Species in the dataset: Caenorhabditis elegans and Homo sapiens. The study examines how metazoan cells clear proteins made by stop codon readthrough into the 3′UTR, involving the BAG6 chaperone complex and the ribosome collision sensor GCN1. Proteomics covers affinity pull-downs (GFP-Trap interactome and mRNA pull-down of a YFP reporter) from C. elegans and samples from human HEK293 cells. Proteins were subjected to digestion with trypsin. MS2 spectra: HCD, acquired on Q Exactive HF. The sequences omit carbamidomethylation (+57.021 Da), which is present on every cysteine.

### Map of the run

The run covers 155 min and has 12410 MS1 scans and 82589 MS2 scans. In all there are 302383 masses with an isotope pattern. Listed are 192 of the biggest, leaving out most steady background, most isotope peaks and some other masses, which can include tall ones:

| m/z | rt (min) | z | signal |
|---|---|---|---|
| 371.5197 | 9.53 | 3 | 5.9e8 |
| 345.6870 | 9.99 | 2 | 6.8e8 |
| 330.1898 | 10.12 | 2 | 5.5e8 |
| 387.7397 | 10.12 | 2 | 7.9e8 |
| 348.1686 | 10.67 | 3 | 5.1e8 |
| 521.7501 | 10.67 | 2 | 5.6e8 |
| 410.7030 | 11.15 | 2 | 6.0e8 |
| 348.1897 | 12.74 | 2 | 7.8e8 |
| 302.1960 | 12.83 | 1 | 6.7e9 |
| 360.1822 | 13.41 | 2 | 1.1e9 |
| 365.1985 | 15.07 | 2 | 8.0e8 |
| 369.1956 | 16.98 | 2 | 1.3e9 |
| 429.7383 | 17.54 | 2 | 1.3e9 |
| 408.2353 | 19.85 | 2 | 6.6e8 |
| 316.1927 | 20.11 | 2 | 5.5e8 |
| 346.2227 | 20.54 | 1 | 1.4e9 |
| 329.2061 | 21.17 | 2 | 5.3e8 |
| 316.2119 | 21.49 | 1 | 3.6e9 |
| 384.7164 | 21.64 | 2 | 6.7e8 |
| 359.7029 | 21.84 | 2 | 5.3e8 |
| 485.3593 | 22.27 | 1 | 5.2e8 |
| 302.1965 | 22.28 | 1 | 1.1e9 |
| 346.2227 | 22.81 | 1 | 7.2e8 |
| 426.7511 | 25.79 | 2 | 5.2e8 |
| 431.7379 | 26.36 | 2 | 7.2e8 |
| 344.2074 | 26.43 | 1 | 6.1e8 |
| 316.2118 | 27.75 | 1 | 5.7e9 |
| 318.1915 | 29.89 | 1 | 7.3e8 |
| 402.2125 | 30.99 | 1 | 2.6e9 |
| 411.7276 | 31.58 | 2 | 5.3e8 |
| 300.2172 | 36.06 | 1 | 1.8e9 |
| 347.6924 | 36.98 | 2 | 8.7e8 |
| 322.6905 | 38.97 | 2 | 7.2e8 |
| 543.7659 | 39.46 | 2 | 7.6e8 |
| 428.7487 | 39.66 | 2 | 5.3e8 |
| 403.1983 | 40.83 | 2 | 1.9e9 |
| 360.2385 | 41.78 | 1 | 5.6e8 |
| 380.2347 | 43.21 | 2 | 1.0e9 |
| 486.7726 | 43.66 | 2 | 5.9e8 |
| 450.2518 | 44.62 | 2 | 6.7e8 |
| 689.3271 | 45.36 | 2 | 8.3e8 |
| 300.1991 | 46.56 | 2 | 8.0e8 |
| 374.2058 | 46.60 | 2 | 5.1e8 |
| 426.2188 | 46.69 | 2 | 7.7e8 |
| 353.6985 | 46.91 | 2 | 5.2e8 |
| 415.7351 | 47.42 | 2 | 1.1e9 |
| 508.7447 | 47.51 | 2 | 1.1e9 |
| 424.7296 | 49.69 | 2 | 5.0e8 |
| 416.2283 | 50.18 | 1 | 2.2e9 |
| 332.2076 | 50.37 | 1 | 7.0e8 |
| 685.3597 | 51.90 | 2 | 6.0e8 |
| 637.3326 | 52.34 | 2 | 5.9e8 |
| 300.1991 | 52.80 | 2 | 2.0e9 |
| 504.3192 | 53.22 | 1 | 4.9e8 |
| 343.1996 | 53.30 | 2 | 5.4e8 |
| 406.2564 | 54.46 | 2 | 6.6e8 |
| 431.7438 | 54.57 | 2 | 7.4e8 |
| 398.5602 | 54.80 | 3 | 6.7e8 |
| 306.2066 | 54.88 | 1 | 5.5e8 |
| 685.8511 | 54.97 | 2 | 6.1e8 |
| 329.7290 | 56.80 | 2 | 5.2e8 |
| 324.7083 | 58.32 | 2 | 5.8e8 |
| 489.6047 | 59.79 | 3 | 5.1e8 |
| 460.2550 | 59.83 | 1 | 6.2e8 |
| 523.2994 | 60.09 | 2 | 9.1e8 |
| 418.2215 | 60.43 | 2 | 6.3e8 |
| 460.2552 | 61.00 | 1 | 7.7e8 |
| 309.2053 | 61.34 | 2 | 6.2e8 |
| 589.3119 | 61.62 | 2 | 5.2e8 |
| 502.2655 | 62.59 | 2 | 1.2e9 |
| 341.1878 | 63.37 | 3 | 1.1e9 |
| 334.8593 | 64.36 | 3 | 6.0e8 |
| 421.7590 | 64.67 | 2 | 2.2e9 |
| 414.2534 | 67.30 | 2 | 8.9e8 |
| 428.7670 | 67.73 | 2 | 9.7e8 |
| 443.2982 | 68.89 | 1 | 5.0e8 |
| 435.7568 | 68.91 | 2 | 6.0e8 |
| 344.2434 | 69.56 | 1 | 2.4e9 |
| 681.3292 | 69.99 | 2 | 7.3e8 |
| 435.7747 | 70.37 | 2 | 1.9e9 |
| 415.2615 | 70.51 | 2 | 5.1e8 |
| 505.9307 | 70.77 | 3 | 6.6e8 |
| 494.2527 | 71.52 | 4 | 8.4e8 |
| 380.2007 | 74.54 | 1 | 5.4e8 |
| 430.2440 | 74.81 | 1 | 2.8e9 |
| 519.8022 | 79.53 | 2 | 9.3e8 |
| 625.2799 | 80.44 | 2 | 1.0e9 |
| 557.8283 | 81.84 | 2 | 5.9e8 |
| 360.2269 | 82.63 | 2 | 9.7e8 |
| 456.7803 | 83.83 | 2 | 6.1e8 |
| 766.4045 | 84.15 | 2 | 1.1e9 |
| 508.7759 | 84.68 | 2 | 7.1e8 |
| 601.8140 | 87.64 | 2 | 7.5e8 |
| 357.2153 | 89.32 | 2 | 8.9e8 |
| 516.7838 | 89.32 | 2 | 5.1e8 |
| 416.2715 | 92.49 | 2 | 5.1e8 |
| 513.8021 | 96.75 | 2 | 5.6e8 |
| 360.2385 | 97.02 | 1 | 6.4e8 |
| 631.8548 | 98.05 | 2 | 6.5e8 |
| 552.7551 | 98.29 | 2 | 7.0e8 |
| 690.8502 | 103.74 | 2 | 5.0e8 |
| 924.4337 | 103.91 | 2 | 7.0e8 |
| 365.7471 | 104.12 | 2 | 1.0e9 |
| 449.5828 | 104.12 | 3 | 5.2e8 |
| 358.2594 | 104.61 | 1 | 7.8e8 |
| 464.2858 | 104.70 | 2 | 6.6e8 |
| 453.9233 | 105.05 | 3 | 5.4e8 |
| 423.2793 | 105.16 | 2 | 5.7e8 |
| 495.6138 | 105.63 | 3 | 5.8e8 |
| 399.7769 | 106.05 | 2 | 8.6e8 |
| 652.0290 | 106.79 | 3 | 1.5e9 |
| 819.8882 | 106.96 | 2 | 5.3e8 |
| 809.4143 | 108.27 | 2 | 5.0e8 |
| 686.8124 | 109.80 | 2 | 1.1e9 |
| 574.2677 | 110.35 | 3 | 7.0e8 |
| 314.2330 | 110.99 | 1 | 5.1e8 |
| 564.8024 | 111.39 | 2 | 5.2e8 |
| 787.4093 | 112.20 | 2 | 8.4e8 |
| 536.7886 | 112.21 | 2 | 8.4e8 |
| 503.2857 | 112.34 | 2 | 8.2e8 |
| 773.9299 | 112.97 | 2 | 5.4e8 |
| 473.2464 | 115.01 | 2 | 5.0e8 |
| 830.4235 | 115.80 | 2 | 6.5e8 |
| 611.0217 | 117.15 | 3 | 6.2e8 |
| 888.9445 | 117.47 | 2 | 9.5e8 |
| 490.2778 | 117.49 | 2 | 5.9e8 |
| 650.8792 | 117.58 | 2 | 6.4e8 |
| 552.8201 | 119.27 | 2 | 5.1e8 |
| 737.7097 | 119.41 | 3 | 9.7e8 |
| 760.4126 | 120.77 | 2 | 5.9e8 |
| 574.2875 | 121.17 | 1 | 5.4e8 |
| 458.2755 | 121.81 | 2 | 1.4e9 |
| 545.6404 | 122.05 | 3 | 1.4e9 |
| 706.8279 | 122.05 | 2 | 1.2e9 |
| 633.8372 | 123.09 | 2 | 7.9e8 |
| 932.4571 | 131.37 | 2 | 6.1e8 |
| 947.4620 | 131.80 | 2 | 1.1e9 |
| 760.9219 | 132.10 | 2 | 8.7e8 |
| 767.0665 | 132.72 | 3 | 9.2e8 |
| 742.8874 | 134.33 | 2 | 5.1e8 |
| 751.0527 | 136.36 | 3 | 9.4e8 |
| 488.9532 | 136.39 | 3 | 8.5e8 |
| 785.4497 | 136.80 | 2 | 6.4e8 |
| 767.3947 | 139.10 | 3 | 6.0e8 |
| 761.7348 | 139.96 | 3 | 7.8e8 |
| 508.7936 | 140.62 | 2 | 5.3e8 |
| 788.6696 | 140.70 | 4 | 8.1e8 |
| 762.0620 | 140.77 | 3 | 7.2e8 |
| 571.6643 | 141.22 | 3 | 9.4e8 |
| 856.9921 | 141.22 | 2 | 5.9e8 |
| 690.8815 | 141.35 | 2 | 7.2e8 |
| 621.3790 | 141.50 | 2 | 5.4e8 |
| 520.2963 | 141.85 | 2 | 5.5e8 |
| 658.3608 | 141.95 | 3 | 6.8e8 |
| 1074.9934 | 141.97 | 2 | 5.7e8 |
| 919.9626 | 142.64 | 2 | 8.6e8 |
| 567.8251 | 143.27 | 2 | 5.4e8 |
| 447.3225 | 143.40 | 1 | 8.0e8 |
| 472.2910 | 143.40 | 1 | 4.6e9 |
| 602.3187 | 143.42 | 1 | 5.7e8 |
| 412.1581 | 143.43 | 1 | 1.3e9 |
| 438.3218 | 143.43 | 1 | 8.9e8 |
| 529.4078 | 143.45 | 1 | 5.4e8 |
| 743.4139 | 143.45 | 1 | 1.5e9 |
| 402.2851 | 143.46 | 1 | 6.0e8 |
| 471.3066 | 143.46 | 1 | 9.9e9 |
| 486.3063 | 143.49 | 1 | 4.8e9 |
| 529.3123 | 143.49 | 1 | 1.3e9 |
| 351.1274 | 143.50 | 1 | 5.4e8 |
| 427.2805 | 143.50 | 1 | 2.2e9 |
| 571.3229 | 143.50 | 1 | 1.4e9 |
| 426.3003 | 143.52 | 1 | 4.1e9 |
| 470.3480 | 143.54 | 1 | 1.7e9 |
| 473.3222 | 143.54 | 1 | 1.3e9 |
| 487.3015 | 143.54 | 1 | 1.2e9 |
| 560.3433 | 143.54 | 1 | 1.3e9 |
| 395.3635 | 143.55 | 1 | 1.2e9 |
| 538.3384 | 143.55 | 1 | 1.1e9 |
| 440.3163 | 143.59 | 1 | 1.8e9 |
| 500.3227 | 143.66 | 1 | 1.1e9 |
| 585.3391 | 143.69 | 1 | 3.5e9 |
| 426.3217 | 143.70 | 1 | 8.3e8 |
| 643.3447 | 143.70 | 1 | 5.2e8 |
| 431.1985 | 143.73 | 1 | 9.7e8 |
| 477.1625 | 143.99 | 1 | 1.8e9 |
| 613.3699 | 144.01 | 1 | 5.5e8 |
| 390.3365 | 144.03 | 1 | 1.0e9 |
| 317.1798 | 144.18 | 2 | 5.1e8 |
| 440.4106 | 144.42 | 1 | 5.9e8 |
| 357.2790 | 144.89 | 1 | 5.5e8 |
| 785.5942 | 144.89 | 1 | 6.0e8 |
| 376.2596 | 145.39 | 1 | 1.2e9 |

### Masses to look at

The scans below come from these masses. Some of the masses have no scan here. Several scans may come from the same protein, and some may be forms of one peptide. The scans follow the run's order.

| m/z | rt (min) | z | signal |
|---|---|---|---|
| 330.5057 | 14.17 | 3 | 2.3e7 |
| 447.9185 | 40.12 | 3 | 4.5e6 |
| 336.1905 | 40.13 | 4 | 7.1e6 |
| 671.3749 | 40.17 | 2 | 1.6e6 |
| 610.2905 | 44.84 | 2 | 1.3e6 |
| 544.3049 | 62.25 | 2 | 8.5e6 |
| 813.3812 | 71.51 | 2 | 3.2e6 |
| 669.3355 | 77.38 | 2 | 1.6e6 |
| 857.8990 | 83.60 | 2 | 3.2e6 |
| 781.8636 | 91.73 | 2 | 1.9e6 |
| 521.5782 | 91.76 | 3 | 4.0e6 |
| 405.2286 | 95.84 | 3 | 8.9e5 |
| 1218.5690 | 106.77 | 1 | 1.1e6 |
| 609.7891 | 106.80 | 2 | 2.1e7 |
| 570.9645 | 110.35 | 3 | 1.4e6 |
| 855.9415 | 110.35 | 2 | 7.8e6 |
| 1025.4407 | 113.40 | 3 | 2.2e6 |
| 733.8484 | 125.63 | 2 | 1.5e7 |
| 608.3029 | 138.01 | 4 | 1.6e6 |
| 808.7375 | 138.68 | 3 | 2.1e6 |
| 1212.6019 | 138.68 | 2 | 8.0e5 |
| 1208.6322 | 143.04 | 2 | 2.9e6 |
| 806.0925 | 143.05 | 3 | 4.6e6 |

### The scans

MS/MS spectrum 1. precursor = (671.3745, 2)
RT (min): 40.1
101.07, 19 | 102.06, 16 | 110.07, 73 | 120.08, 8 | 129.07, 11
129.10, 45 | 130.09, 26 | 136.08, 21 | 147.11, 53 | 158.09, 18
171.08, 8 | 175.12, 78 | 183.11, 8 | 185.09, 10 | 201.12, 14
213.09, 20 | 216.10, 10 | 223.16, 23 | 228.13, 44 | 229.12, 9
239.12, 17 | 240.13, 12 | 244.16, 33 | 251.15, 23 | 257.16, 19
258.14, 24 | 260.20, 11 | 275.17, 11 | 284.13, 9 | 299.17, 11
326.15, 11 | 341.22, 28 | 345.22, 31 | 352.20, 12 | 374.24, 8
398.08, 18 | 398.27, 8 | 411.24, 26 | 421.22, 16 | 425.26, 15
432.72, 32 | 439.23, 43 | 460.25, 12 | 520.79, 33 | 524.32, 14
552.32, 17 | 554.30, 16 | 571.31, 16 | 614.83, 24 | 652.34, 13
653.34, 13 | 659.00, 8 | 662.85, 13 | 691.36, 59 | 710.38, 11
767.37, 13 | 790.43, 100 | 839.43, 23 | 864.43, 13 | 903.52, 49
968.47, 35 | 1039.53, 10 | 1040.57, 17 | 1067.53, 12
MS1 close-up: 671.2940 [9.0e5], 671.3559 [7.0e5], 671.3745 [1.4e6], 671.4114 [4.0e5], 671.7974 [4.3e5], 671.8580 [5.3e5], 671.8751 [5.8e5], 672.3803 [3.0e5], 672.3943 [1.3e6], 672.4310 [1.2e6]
Assigned peaks: y1 +R = 175.12 | y3 +LH = 425.26 | y4 +E = 554.30 | y5 +H = 691.36 | y6 +V = 790.43 | y7 +I = 903.52 | y8 +H = 1040.57 | y8++ = 520.79 | y9++ +T = 571.31 | y10++ +S = 614.83 | b2 +IS = 201.12 | b4 +TH = 439.23 | b5 +I = 552.32 | y1-NH3 = 158.09 | b2-H2O = 183.11 | b4-H2O = 421.22 | a4 = 411.24 | a5 = 524.32 | parent-NH3++ = 662.85 | int. HI-CO = 223.16 | int. TH = 239.12 | int. HI = 251.15 | int. STH = 326.15 | int. THI = 352.20 | imm(E) = 102.06 | imm(H) = 110.07
Interpretation: ISTHIVHELHR
Estimated confidence: very high, 99%
Source protein: 3-ketoacyl-CoA thiolase, mitochondrial (acaa-2, O45552)

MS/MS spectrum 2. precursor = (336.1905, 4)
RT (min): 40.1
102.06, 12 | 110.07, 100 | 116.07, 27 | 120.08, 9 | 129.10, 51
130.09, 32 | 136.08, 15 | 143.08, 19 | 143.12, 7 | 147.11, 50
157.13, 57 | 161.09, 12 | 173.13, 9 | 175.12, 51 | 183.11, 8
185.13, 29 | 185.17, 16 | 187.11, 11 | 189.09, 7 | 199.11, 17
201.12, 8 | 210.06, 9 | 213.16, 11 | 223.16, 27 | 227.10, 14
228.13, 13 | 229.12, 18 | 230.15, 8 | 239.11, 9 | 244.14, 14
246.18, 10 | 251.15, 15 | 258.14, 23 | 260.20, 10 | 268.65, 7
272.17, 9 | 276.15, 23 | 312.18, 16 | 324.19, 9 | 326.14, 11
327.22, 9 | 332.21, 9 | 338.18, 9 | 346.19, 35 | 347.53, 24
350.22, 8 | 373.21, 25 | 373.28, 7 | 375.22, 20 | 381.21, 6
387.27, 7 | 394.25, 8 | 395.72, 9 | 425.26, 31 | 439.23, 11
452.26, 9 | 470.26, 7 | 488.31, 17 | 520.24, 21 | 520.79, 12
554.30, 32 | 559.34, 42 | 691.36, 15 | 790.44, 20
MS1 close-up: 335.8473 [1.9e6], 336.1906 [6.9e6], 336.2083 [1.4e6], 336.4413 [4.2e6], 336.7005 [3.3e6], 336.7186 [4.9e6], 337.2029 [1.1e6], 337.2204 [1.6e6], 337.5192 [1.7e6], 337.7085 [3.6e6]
The same neutral mass as scan 1, in a different charge state and at about the same time. The peaks in common include that scan's b2, b4, y1, y3, y4, y5, y6 and y8++.
Assigned peaks: y1 +R = 175.12 | y2 +H = 312.18 | y3 +L = 425.26 | y4 +E = 554.30 | y5 +H = 691.36 | y5++ = 346.19 | y6 +V = 790.44 | y6++ = 395.72 | y7++ +I = 452.26 | y8++ +H = 520.79 | y8+++ = 347.53 | y9+++ +T = 381.21 | b2 +IS = 201.12 | b4 +TH = 439.23 | y4-H2O++ = 268.65 | b2-H2O = 183.11 | a2 = 173.13 | int. STH = 326.14 | int. HIV = 350.22 | imm(E) = 102.06 | imm(H) = 110.07
Interpretation: ISTHIVHELHR
Estimated confidence: very high, 99%
Source protein: 3-ketoacyl-CoA thiolase, mitochondrial (acaa-2, O45552)

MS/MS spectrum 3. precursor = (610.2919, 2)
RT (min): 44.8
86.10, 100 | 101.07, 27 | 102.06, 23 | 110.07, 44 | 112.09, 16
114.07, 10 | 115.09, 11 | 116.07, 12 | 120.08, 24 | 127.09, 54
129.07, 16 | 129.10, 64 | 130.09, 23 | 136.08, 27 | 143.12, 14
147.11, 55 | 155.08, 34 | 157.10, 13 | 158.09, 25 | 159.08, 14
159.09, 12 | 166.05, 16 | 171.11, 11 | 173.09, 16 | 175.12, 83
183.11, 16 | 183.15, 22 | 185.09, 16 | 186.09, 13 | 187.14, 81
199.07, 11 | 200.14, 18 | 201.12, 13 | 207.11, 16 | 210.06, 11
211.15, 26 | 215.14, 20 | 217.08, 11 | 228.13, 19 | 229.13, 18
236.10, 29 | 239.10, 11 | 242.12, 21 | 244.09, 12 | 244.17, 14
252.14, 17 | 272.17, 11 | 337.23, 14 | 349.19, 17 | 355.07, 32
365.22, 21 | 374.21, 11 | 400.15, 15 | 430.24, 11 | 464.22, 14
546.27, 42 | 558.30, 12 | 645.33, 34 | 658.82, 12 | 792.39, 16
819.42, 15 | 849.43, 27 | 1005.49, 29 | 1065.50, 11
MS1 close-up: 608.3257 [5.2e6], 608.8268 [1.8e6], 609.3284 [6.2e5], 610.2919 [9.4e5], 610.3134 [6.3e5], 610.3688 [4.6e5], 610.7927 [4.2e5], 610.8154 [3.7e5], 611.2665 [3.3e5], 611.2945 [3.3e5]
Assigned peaks: y1 +R = 175.12 | y4 +PSA = 430.24 | y6 +GA = 558.30 | y7 +S = 645.33 | y8 +F = 792.39 | y9 +G = 849.43 | y11 +SE = 1065.50 | b2 +GP = 155.08 | b3 +S = 242.12 | y1-NH3 = 158.09 | y2-NH3 = 229.13 | a2 = 127.09 | imm(E) = 102.06 | imm(R-NH3) = 112.09 | imm(F) = 120.08
Interpretation: GPSEGFSGAPSAR
Estimated confidence: very high, 99%
Source protein: Protein transport protein sec-16A.1 (sec-16A.1, P34643)

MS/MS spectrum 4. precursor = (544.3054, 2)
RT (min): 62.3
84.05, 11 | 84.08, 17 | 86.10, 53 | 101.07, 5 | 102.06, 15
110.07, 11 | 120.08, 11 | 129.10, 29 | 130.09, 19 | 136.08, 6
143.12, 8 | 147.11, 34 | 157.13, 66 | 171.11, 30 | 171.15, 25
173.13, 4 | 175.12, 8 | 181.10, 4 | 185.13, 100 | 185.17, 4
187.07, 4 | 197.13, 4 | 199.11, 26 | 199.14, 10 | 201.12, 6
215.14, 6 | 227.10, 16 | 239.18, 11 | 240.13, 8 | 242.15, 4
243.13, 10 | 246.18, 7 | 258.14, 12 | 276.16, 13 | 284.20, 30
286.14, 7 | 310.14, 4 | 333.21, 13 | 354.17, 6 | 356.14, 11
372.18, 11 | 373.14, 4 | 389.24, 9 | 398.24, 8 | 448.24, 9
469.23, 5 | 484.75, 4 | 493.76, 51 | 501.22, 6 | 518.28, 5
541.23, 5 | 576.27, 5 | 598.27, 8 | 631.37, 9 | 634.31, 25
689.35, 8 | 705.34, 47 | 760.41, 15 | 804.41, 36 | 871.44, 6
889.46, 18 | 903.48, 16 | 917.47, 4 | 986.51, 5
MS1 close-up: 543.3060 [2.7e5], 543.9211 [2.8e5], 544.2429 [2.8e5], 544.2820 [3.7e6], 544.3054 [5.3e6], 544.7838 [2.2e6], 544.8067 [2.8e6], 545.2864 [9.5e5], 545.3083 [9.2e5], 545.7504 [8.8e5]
Assigned peaks: y1 +K = 147.11 | y2 +V = 246.18 | y3 +S = 333.21 | y4 +D = 448.24 | y6 +GE = 634.31 | y7 +A = 705.34 | y8 +V = 804.41 | y9 +V = 903.48 | b2 +AL = 185.13 | b3 +V = 284.20 | y1-H2O = 129.10 | y1-NH3 = 130.09 | a2 = 157.13 | int. VA-CO = 143.12 | int. VA = 171.11 | int. VV-CO = 171.15 | int. GE = 187.07 | int. VV = 199.14 | int. AGED = 373.14 | imm(E-H2O) = 84.05 | imm(K-NH3) = 84.08 | imm(L/I) = 86.10 | imm(E) = 102.06
Interpretation: ALVVAGEDSVK
Estimated confidence: very high, 99%
Source protein: 3-ketoacyl-CoA thiolase, mitochondrial (acaa-2, O45552)

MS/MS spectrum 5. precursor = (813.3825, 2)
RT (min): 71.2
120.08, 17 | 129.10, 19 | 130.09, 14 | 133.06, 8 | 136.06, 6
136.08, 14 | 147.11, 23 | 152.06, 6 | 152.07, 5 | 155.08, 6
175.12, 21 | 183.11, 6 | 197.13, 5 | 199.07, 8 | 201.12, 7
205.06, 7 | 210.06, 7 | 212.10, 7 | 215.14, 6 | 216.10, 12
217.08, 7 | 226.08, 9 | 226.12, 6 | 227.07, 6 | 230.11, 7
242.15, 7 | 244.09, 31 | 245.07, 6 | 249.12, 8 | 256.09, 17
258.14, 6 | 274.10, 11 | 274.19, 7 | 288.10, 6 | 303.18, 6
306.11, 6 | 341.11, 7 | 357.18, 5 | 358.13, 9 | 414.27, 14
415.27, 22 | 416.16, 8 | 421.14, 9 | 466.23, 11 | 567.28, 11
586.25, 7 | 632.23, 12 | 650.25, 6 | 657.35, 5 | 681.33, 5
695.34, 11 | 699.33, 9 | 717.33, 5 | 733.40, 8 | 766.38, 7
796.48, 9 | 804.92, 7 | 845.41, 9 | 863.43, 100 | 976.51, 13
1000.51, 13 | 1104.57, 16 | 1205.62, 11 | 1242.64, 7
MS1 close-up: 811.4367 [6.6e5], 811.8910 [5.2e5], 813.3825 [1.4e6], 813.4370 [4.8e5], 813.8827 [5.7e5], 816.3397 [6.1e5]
Assigned peaks: y1 +K = 147.11 | y4 +SMT = 466.23 | y5 +T = 567.28 | y7 +GA = 695.34 | y8 +A = 766.38 | y9 +P = 863.43 | y10 +I = 976.51 | y12 +GA = 1104.57 | y13 +T = 1205.62 | b2 +DT = 217.08 | b3 +G = 274.10 | b4 +M(+15.99) = 421.14 | b7 +TGA = 650.25 | y1-H2O = 129.10 | y1-NH3 = 130.09 | y9-H2O = 845.41 | b2-H2O = 199.07 | b3-H2O = 256.09 | b7-CH4SO = 586.25 | b7-H2O = 632.23 | b8-CH4SO = 699.33 | int. GM(+15.99) = 205.06 | int. TGA-H2O = 212.10 | int. PAG = 226.12 | int. TGA = 230.11 | int. TGM(+15.99)-H2O = 288.10 | int. TGM(+15.99) = 306.11
Interpretation: DTGM(+15.99)TGAIPAGATSMTK
Estimated confidence: very high, 99%
Source protein: CUB-like domain-containing protein (dct-17, O02360)

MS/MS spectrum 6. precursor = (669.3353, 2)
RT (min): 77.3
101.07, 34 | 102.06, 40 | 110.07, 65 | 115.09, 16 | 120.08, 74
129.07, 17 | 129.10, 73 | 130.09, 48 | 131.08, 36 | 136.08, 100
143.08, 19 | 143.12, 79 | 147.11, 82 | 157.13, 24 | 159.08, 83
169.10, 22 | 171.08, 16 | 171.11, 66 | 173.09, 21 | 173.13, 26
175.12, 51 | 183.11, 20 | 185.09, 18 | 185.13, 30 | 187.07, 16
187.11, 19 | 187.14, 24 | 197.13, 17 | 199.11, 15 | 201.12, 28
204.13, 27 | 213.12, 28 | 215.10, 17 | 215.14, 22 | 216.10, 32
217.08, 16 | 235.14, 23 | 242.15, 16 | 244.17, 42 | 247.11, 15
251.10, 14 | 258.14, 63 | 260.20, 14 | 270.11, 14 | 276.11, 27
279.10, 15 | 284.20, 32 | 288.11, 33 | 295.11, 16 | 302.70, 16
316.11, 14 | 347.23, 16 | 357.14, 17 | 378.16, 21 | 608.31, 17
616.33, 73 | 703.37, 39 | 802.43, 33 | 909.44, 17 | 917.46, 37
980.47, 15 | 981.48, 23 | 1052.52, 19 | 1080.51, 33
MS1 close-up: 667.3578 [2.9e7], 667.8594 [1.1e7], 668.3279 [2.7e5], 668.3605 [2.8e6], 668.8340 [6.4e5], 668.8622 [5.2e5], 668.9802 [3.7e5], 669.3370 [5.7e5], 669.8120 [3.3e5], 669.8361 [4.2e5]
Assigned peaks: y1 +K = 147.11 | y2 +I = 260.20 | y3 +S = 347.23 | y6 +PGD = 616.33 | y7 +S = 703.37 | y8 +V = 802.43 | y9 +D = 917.46 | y10 +Y = 1080.51 | b2 +SA = 159.08 | b3 +V = 258.14 | y1-H2O = 129.10 | y1-NH3 = 130.09 | a2 = 131.08 | int. PGD = 270.11 | int. SPGD = 357.14 | int. VYD = 378.16 | imm(Y) = 136.08
Interpretation: SAVYDVSPGDSIK
Estimated confidence: very high, 99%
Source protein: CUB-like domain-containing protein (dct-17, O02360)

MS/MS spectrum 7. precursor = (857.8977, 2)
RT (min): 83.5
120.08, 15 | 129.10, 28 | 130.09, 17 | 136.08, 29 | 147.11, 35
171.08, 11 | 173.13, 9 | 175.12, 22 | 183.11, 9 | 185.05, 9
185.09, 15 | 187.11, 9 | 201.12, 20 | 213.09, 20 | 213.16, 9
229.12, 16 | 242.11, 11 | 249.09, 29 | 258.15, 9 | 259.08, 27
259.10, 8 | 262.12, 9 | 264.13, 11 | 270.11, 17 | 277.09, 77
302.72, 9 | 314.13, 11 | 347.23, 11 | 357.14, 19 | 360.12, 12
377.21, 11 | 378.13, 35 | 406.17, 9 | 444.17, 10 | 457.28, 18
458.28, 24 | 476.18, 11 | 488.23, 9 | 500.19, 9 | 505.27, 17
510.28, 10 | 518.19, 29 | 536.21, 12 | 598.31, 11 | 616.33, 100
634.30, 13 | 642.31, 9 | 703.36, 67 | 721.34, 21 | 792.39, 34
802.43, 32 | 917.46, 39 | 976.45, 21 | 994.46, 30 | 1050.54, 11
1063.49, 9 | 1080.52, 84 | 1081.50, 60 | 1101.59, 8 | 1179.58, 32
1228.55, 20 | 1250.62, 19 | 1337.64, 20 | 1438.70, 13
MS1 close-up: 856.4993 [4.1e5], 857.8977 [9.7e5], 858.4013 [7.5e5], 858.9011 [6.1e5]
Against scan 6, the neutral mass is about 377.12 Da heavier. The peaks in common include scan 6's y1, y3, y6, y7, y8, y9 and y10. Shifted by that mass: scan 6's b2 to 536.21 (b5 here).
Assigned peaks: y1 +K = 147.11 | y3 +SI = 347.23 | y6 +PGD = 616.33 | y7 +S = 703.36 | y8 +V = 802.43 | y9 +D = 917.46 | y10 +Y = 1080.52 | y11 +V = 1179.58 | y12 +A = 1250.62 | y13 +S = 1337.64 | y14 +T = 1438.70 | b2 +M(+15.99)E = 277.09 | b3 +T = 378.13 | b5 +SA = 536.21 | y1-H2O = 129.10 | y1-NH3 = 130.09 | y6-H2O = 598.31 | y10-NH3 = 1063.49 | b2-CH4SO = 213.09 | b2-H2O = 259.08 | b3-CH4SO = 314.13 | b3-H2O = 360.12 | b5-H2O = 518.19 | a2 = 249.09 | int. SI-CO = 173.13 | int. SI-H2O = 183.11 | int. SP = 185.09 | int. VS = 187.11 | int. SI = 201.12 | int. SPG = 242.11 | int. SAV = 258.15 | int. PGD = 270.11 | int. SPGD = 357.14 | imm(Y) = 136.08
Interpretation: M(+15.99)ETSAVYDVSPGDSIK
Estimated confidence: very high, 99%
Source protein: CUB-like domain-containing protein (dct-17, O02360)

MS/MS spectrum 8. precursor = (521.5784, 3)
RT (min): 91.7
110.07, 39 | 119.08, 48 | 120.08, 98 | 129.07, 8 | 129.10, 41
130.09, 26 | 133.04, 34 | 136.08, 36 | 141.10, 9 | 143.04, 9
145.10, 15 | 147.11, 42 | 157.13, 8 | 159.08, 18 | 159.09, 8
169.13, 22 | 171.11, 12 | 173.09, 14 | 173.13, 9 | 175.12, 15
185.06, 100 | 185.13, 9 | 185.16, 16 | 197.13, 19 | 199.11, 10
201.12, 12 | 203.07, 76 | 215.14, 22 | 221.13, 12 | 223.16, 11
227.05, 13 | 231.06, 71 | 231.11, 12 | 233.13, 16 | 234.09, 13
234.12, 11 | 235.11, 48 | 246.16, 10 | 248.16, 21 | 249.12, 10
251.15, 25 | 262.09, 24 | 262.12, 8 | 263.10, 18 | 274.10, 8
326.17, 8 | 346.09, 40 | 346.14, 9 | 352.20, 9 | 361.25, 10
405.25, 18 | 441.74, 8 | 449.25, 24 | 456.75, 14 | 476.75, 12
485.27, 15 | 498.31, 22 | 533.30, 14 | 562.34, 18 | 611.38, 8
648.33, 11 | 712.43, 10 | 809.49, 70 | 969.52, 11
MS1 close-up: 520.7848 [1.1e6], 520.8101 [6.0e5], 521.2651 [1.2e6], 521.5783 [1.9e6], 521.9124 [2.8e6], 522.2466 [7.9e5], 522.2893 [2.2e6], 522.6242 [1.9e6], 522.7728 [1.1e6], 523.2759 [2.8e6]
Assigned peaks: y1 +K = 147.11 | y2 +T = 248.16 | y3 +I = 361.25 | y4 +H = 498.31 | y5 +I = 611.38 | y6 +T = 712.43 | y7 +P = 809.49 | y7++ = 405.25 | y8 +C = 969.52 | y8++ = 485.27 | b2 +DD = 231.06 | b3 +D = 346.09 | y1-H2O = 129.10 | y1-NH3 = 130.09 | y8-NH3++ = 476.75 | a2 = 203.07 | int. PT-CO = 171.11 | int. TI-H2O = 197.13 | int. PT = 199.11 | int. TI = 215.14 | int. FT-CO = 221.13 | int. IH-CO = 223.16 | int. FT-H2O = 231.11 | int. TC-CO = 234.09 | int. DF-CO = 235.11 | int. FT = 249.12 | int. IH = 251.15 | int. TC = 262.09 | int. DF = 263.10 | int. TIH = 352.20 | int. PTIH = 449.25 | int. PTIHI = 562.34 | imm(H) = 110.07 | imm(F) = 120.08 | imm(C(cam)) = 133.04
Interpretation: DDDFTCPTIHITK
Estimated confidence: very high, 99%
Source protein: CUB-like domain-containing protein (dct-17, O02360)

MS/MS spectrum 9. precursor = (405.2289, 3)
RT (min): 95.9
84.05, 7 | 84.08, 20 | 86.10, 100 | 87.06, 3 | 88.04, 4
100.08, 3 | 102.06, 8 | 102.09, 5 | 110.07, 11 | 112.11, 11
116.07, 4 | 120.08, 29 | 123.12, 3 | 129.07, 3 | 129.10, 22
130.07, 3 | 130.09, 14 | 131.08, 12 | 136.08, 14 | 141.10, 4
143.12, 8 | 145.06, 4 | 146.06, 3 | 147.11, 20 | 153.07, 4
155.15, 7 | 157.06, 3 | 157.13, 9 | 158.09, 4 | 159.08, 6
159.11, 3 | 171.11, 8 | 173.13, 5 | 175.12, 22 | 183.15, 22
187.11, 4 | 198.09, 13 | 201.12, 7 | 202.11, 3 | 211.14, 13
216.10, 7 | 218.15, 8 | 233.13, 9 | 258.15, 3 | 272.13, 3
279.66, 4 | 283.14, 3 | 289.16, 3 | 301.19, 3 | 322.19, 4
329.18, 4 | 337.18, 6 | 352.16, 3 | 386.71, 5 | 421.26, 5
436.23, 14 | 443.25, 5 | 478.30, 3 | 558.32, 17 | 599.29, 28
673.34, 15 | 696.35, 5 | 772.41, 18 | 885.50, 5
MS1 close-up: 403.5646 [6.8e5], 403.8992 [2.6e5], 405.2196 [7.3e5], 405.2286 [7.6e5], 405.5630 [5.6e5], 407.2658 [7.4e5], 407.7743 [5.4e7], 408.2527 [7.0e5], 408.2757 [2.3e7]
Assigned peaks: y1 +R = 175.12 | y2 +F = 322.19 | y3 +V = 421.26 | y4 +H = 558.32 | y4++ = 279.66 | y5 +D = 673.34 | y5++ = 337.18 | y6 +V = 772.41 | y6++ = 386.71 | y7 +I = 885.50 | y7++ = 443.25 | b2 +LG = 171.11 | b3 +S = 258.15 | b4 +A = 329.18 | y1-NH3 = 158.09 | a2 = 143.12 | a4 = 301.19 | int. SA-CO = 131.08 | int. GS = 145.06 | int. SA = 159.08 | int. GSA-H2O = 198.09 | int. GSA = 216.10 | int. VDH = 352.16 | imm(L/I) = 86.10 | imm(D) = 88.04 | imm(H) = 110.07 | imm(F) = 120.08
Interpretation: LGSAIVDHVFR
Estimated confidence: very high, 99%
Source protein: Protein transport protein sec-16A.1 (sec-16A.1, P34643)

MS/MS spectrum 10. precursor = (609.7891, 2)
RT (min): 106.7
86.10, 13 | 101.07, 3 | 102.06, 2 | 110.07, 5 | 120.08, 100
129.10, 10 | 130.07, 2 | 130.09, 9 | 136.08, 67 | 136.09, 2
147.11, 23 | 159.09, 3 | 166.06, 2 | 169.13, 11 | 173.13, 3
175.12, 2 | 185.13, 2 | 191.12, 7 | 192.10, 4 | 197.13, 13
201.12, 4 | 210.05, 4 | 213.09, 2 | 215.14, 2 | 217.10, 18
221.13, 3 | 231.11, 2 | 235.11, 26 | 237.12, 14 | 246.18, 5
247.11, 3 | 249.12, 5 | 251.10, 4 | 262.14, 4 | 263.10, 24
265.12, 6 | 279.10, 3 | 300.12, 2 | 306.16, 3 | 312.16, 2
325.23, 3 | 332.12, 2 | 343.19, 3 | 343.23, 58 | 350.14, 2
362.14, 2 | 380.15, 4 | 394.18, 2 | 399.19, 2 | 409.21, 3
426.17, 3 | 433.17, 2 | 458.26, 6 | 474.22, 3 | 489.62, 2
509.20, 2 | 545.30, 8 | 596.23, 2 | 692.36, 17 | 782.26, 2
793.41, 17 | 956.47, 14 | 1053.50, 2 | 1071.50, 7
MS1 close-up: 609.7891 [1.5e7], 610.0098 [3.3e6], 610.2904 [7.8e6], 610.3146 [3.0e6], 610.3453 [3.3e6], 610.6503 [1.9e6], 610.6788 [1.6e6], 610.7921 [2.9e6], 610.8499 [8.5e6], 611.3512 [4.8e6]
Assigned peaks: y1 +K = 147.11 | y2 +V = 246.18 | y3 +P = 343.23 | y4 +D = 458.26 | y5 +S = 545.30 | y6 +F = 692.36 | y7 +T = 793.41 | y8 +Y = 956.47 | y9 +D = 1071.50 | b2 +FD = 263.10 | b3 +Y = 426.17 | y1-H2O = 129.10 | y1-NH3 = 130.09 | y3-H2O = 325.23 | y9-H2O = 1053.50 | b4-H2O = 509.20 | a2 = 235.11 | int. PV-CO = 169.13 | int. PV = 197.13 | int. DP = 213.09 | int. TF-CO = 221.13 | int. TF-H2O = 231.11 | int. YT-CO = 237.12 | int. YT-H2O = 247.11 | int. TF = 249.12 | int. DY-CO = 251.10 | int. YT = 265.12 | int. DY = 279.10 | int. SDP = 300.12 | int. DPV = 312.16 | int. FSD-H2O = 332.12 | int. FSD = 350.14 | int. SDPV = 399.19 | imm(F) = 120.08 | imm(Y) = 136.08
Interpretation: FDYTFSDPVK
Estimated confidence: very high, 99%
Source protein: CUB-like domain-containing protein (dct-17, O02360)

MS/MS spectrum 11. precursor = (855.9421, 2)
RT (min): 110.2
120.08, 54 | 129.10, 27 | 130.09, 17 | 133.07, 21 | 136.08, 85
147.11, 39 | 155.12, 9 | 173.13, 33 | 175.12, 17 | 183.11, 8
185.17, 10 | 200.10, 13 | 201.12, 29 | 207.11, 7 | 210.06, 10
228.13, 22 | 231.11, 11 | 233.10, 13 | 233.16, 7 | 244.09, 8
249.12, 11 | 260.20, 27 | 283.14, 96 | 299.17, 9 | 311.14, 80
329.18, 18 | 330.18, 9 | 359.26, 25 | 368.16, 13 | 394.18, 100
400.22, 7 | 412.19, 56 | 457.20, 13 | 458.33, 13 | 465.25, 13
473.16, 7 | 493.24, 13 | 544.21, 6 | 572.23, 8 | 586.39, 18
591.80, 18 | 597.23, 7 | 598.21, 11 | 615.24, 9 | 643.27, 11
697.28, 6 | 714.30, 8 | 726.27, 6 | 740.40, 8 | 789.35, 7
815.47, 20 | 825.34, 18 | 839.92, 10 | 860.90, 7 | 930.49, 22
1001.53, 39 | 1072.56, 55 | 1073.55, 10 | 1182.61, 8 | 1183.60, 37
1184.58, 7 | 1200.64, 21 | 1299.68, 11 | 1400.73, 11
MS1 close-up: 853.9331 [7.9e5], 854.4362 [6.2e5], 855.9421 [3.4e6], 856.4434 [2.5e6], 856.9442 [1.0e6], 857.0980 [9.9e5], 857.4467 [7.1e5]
Assigned peaks: y1 +K = 147.11 | y2 +L = 260.20 | y3 +V = 359.26 | y4 +V = 458.33 | y5 +Q = 586.39 | y7 +ND = 815.47 | y8 +D = 930.49 | y9 +A = 1001.53 | y10 +A = 1072.56 | y11 +Q = 1200.64 | y12 +V = 1299.68 | y13 +T = 1400.73 | b2 +YF = 311.14 | b3 +T = 412.19 | y1-H2O = 129.10 | y1-NH3 = 130.09 | y11-H2O = 1182.61 | y11-NH3 = 1183.60 | y11-H2O++ = 591.80 | b3-H2O = 394.18 | b4-H2O = 493.24 | a2 = 283.14 | int. TV-CO = 173.13 | int. TV-H2O = 183.11 | int. QA = 200.10 | int. TV = 201.12 | int. VQ = 228.13 | int. FT-H2O = 231.11 | int. DQ = 244.09 | int. FT = 249.12 | int. VQA = 299.17 | int. TVQ = 329.18 | int. TVQA = 400.22 | int. NDQV = 457.20 | int. DNDQ = 473.16 | imm(F) = 120.08 | imm(Y) = 136.08
Interpretation: YFTVQAADNDQVVLK
Estimated confidence: very high, 99%
Source protein: CUB-like domain-containing protein (dct-17, O02360)

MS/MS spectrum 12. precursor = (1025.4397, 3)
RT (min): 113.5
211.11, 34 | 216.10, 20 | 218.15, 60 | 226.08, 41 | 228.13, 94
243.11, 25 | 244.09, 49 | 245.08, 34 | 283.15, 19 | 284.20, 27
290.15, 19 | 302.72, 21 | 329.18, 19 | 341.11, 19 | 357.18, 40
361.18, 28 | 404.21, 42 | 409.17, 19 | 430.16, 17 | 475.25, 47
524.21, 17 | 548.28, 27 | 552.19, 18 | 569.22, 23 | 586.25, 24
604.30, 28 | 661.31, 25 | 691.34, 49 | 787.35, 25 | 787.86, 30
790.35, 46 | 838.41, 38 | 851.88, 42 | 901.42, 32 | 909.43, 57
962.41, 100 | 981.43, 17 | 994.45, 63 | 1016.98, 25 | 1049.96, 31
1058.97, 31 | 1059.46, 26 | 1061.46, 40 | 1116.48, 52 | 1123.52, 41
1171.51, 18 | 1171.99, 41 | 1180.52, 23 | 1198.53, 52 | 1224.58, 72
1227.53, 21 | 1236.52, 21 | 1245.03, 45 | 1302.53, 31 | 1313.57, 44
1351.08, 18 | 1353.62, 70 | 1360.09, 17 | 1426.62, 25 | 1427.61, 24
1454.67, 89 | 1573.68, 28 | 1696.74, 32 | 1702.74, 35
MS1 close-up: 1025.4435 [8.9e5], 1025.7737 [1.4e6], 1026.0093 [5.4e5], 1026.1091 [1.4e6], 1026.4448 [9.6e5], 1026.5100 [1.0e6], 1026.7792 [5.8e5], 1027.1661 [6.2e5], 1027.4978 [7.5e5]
Assigned peaks: y2 +AK = 218.15 | y4 +GE = 404.21 | y5 +A = 475.25 | y6 +E = 604.30 | y7 +G = 661.31 | y8 +E = 790.35 | y10 +GD = 962.41 | y11 +V = 1061.46 | y12 +H = 1198.53 | y13 +D = 1313.57 | y14 +L = 1426.62 | y15 +F = 1573.68 | y15++ = 787.35 | y16 +E = 1702.74 | y16++ = 851.88 | y17++ +V = 901.42 | y19++ +GE = 994.45 | y20++ +E = 1058.97 | y21++ +D = 1116.48 | y22++ +Q = 1180.52 | y23++ +E = 1245.03 | y24++ +D = 1302.53 | b2 +LN = 228.13 | b3 +E = 357.18 | b5 +ND = 586.25 | y20-H2O++ = 1049.96 | y22-H2O++ = 1171.51 | y22-NH3++ = 1171.99 | y23-NH3++ = 1236.52 | b2-NH3 = 211.11 | b5-NH3 = 569.22 | a3 = 329.18 | int. NE-CO = 216.10 | int. NE-H2O = 226.08 | int. NE = 244.09 | int. DE = 245.08 | y15++ isotope = 787.86
Interpretation: LNENDEQDEGEVEFLDHVGDEGEAGEAK
Estimated confidence: very high, 99%
Source protein: Eukaryotic translation initiation factor 4C (eif-1.a, Q9TXU7)

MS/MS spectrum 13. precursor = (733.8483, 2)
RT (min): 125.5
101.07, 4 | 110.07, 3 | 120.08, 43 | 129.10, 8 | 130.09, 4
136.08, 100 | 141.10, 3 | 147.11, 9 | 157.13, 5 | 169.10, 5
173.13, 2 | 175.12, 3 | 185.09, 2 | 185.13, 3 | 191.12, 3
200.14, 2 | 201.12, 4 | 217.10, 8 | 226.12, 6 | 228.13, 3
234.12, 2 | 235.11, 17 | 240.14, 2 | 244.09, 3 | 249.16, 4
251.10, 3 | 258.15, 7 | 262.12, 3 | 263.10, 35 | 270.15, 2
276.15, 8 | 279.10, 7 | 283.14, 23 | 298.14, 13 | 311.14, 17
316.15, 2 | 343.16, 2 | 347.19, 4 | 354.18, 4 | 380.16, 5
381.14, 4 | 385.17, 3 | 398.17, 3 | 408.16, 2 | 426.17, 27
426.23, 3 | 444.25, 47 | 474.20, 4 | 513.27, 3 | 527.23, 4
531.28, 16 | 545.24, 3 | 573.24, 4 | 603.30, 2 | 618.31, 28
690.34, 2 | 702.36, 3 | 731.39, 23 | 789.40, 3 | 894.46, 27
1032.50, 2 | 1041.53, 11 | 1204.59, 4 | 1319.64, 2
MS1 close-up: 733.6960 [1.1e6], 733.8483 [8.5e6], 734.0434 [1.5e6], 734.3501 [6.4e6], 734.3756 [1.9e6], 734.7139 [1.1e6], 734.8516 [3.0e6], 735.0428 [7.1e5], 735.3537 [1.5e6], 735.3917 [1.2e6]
Assigned peaks: y1 +K = 147.11 | y2 +E = 276.15 | y3 +A = 347.19 | y4 +P = 444.25 | y5 +S = 531.28 | y6 +S = 618.31 | y7 +I = 731.39 | y8 +Y = 894.46 | y9 +F = 1041.53 | y10 +Y = 1204.59 | b2 +FD = 263.10 | b3 +Y = 426.17 | b4 +F = 573.24 | y1-H2O = 129.10 | y1-NH3 = 130.09 | y2-H2O = 258.15 | y4-H2O = 426.23 | y5-H2O = 513.27 | b3-H2O = 408.16 | a2 = 235.11 | a3 = 398.17 | a4 = 545.24 | int. PA-CO = 141.10 | int. PA = 169.10 | int. IS-CO = 173.13 | int. SP = 185.09 | int. IS = 201.12 | int. DY-CO = 251.10 | int. DY = 279.10 | int. YF-CO = 283.14 | int. PAE = 298.14 | int. YF = 311.14 | int. SSPA = 343.16 | int. SPAE = 385.17 | imm(F) = 120.08 | imm(Y) = 136.08
Interpretation: FDYFYISSPAEK
Estimated confidence: very high, 99%
Source protein: CUB-like domain-containing protein (dct-17, O02360)

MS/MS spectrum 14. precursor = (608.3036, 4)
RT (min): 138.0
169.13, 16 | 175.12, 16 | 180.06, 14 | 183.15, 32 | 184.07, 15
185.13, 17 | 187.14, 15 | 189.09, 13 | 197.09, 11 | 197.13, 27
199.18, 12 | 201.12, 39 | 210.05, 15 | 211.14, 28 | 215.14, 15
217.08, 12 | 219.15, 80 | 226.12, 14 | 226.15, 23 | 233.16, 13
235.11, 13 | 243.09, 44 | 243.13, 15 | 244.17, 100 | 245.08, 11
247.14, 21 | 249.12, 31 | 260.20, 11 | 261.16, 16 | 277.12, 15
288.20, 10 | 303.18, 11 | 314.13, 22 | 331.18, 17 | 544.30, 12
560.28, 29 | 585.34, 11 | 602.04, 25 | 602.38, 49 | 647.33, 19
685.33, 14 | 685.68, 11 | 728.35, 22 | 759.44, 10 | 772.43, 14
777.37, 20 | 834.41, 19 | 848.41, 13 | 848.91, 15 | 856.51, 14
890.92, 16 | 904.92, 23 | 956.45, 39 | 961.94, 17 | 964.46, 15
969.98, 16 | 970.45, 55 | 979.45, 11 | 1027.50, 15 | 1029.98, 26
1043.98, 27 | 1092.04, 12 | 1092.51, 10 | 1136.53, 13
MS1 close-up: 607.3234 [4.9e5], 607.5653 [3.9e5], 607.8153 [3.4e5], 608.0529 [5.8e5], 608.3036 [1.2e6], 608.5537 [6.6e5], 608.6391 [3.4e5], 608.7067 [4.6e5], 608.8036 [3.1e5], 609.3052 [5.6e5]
Assigned peaks: y2 +PK = 244.17 | y5 +PIM = 585.34 | y16++ = 969.98 | y17++ +D = 1027.50 | y17+++ = 685.33 | y18++ +E = 1092.04 | y18+++ = 728.35 | y19+++ +F = 777.37 | b2 +VF = 247.14 | b17+++ = 685.68 | y2-H2O = 226.15 | a2 = 219.15
Interpretation: VFEDSADRYESEFLRPIMPK at M+1
Estimated confidence: moderate, 80%
Source protein: Importin N-terminal domain-containing protein (imb-2, A0A131MBF9), if the peptide is right

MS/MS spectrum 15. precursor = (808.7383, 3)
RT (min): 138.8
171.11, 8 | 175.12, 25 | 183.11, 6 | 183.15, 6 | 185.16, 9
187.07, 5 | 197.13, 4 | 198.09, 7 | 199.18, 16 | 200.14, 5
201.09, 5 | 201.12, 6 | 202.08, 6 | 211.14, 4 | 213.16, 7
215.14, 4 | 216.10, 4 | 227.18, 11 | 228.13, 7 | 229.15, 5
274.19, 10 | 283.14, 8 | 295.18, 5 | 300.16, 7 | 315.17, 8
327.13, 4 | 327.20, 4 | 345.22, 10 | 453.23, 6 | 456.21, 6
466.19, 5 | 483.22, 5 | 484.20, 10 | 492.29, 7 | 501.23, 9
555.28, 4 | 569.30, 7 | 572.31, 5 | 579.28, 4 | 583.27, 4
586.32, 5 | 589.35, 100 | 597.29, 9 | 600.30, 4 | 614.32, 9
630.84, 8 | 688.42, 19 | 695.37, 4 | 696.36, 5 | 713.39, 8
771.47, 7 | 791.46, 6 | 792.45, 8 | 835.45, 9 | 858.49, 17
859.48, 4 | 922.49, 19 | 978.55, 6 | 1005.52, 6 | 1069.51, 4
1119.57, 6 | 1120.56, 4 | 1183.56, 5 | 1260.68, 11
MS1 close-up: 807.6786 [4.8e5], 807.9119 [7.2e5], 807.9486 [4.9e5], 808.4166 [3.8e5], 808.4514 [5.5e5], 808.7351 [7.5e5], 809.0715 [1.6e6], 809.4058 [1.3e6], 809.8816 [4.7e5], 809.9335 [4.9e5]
Assigned peaks: y1 +R = 175.12 | y2 +V = 274.19 | y3 +A = 345.22 | y4 +F = 492.29 | y5 +P = 589.35 | y5++ = 295.18 | y6 +V = 688.42 | y7 +M(+15.99) = 835.45 | y8 +S = 922.49 | y9 +M(+15.99) = 1069.51 | y10 +N = 1183.56 | b2 +LG = 171.11 | b3 +E = 300.16 | b5 +SN = 501.23 | b6 +I = 614.32 | b7 +V = 713.39 | y8-CH4SO = 858.49 | y8-NH3++ = 453.23 | y9-CH4SO = 1005.52 | y10-H2O++ = 583.27 | b5-H2O = 483.22 | b5-NH3 = 484.20 | b6-NH3 = 597.29 | b7-H2O = 695.37 | b7-NH3 = 696.36 | a6 = 586.32 | int. IV-CO = 185.16 | int. GE = 187.07 | int. VP = 197.13 | int. GGT-H2O = 198.09 | int. NI-CO = 200.14 | int. SN = 202.08 | int. IV = 213.16 | int. GGT = 216.10 | int. NI = 228.13 | int. SNI = 315.17 | int. NIV = 327.20
Interpretation: LGESNIVLAGGTENM(+15.99)SM(+15.99)VPFAVR
Estimated confidence: very high, 99%
Source protein: 3-ketoacyl-CoA thiolase, mitochondrial (acaa-2, O45552)

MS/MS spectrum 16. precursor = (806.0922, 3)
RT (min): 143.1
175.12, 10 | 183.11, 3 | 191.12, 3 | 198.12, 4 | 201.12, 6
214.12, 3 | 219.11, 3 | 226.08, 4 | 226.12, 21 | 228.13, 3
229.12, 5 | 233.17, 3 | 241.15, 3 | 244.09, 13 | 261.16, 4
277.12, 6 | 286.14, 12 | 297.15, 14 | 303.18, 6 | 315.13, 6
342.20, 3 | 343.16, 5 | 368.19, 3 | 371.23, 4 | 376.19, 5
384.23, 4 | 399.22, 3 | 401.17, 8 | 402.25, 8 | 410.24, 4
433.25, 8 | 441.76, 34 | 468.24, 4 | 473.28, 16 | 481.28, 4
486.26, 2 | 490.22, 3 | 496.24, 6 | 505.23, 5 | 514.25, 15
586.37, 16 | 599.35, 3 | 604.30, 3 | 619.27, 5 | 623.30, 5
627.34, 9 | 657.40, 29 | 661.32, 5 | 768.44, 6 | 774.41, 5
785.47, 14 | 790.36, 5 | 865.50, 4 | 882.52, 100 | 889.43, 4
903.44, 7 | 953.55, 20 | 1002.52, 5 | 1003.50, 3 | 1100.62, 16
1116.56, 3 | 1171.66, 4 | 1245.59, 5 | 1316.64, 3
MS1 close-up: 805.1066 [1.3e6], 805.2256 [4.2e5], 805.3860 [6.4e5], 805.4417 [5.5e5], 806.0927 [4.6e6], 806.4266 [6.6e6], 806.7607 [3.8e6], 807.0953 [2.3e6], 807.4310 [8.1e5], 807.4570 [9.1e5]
Assigned peaks: y1 +R = 175.12 | y2 +Q = 303.18 | y3 +V = 402.25 | y4 +A = 473.28 | y5 +L = 586.37 | y6 +A = 657.40 | y7 +Q = 785.47 | y8 +P = 882.52 | y8++ = 441.76 | y9 +A = 953.55 | y10 +F = 1100.62 | y11 +A = 1171.66 | b3 +IGD = 286.14 | b4 +I = 399.22 | b5 +D = 514.25 | b6 +I = 627.34 | b7 +F = 774.41 | b8 +E = 903.44 | b9 +V = 1002.52 | b10 +N = 1116.56 | b11 +E = 1245.59 | b12 +A = 1316.64 | y8-NH3 = 865.50 | y8-NH3++ = 433.25 | b5-H2O = 496.24 | a4 = 371.23 | a5 = 486.26 | int. AF-CO = 191.12 | int. PQ-CO = 198.12 | int. DI-CO = 201.12 | int. VN = 214.12 | int. AF = 219.11 | int. NE-H2O = 226.08 | int. PQ = 226.12 | int. VQ = 228.13 | int. DI = 229.12 | int. IF-CO = 233.17 | int. NE = 244.09 | int. IF = 261.16 | int. FE = 277.12 | int. APQ = 297.15 | int. NEA = 315.13 | int. IDI = 342.20 | int. EVN = 343.16 | int. APQA = 368.19 | int. DIF = 376.19 | int. GDID = 401.17 | int. PQAL = 410.24 | int. PQALA = 481.28 | int. DIFE = 505.23
Interpretation: IGDIDIFEVNEAFAPQALAVQR
Estimated confidence: very high, 99%
Source protein: 3-ketoacyl-CoA thiolase, mitochondrial (acaa-2, O45552)

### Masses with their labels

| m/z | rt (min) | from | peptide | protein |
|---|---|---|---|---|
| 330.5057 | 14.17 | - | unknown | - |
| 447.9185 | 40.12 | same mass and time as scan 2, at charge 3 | ISTHIVHELHR | acaa-2 |
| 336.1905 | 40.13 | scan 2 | ISTHIVHELHR | acaa-2 |
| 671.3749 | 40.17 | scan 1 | ISTHIVHELHR | acaa-2 |
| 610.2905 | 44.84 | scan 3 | GPSEGFSGAPSAR | sec-16A.1 |
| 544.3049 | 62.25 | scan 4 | ALVVAGEDSVK | acaa-2 |
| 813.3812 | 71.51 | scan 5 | DTGM(+15.99)TGAIPAGATSMTK | dct-17 |
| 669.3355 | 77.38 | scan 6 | SAVYDVSPGDSIK | dct-17 |
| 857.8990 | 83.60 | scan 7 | M(+15.99)ETSAVYDVSPGDSIK | dct-17 |
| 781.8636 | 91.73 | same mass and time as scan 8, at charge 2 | DDDFTCPTIHITK | dct-17 |
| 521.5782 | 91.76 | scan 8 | DDDFTCPTIHITK | dct-17 |
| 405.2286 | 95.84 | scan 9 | LGSAIVDHVFR | sec-16A.1 |
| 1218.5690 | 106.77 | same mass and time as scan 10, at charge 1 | FDYTFSDPVK | dct-17 |
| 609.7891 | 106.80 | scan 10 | FDYTFSDPVK | dct-17 |
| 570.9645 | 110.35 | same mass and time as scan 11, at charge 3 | YFTVQAADNDQVVLK | dct-17 |
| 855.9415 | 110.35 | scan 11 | YFTVQAADNDQVVLK | dct-17 |
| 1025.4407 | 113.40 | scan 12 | LNENDEQDEGEVEFLDHVGDEGEAGEAK | eif-1.a |
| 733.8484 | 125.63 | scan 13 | FDYFYISSPAEK | dct-17 |
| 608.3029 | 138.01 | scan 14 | VFEDSADRYESEFLRPIMPK at M+1 (uncertain) | imb-2, if the peptide is right |
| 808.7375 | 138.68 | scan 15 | LGESNIVLAGGTENM(+15.99)SM(+15.99)VPFAVR | acaa-2 |
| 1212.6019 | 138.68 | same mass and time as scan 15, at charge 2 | LGESNIVLAGGTENM(+15.99)SM(+15.99)VPFAVR | acaa-2 |
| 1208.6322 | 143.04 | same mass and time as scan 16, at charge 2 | IGDIDIFEVNEAFAPQALAVQR | acaa-2 |
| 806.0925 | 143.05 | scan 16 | IGDIDIFEVNEAFAPQALAVQR | acaa-2 |

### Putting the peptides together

- Scans 1, 2, 4, 15 and 16: 4 peptides of 3-ketoacyl-CoA thiolase, mitochondrial (acaa-2, O45552). These scans cover residues 107-129, 257-267, 309-330 and 359-369 of its 394 residues.
- Scans 3 and 9: 2 peptides of Protein transport protein sec-16A.1 (sec-16A.1, P34643). These scans cover residues 116-128 and 236-246 of its 1232 residues.
- Scans 5, 6, 7, 8, 10, 11 and 13: 7 peptides of CUB-like domain-containing protein (dct-17, O02360). These scans cover residues 22-51, 72-99, 154-168 and 383-392 of its 739 residues.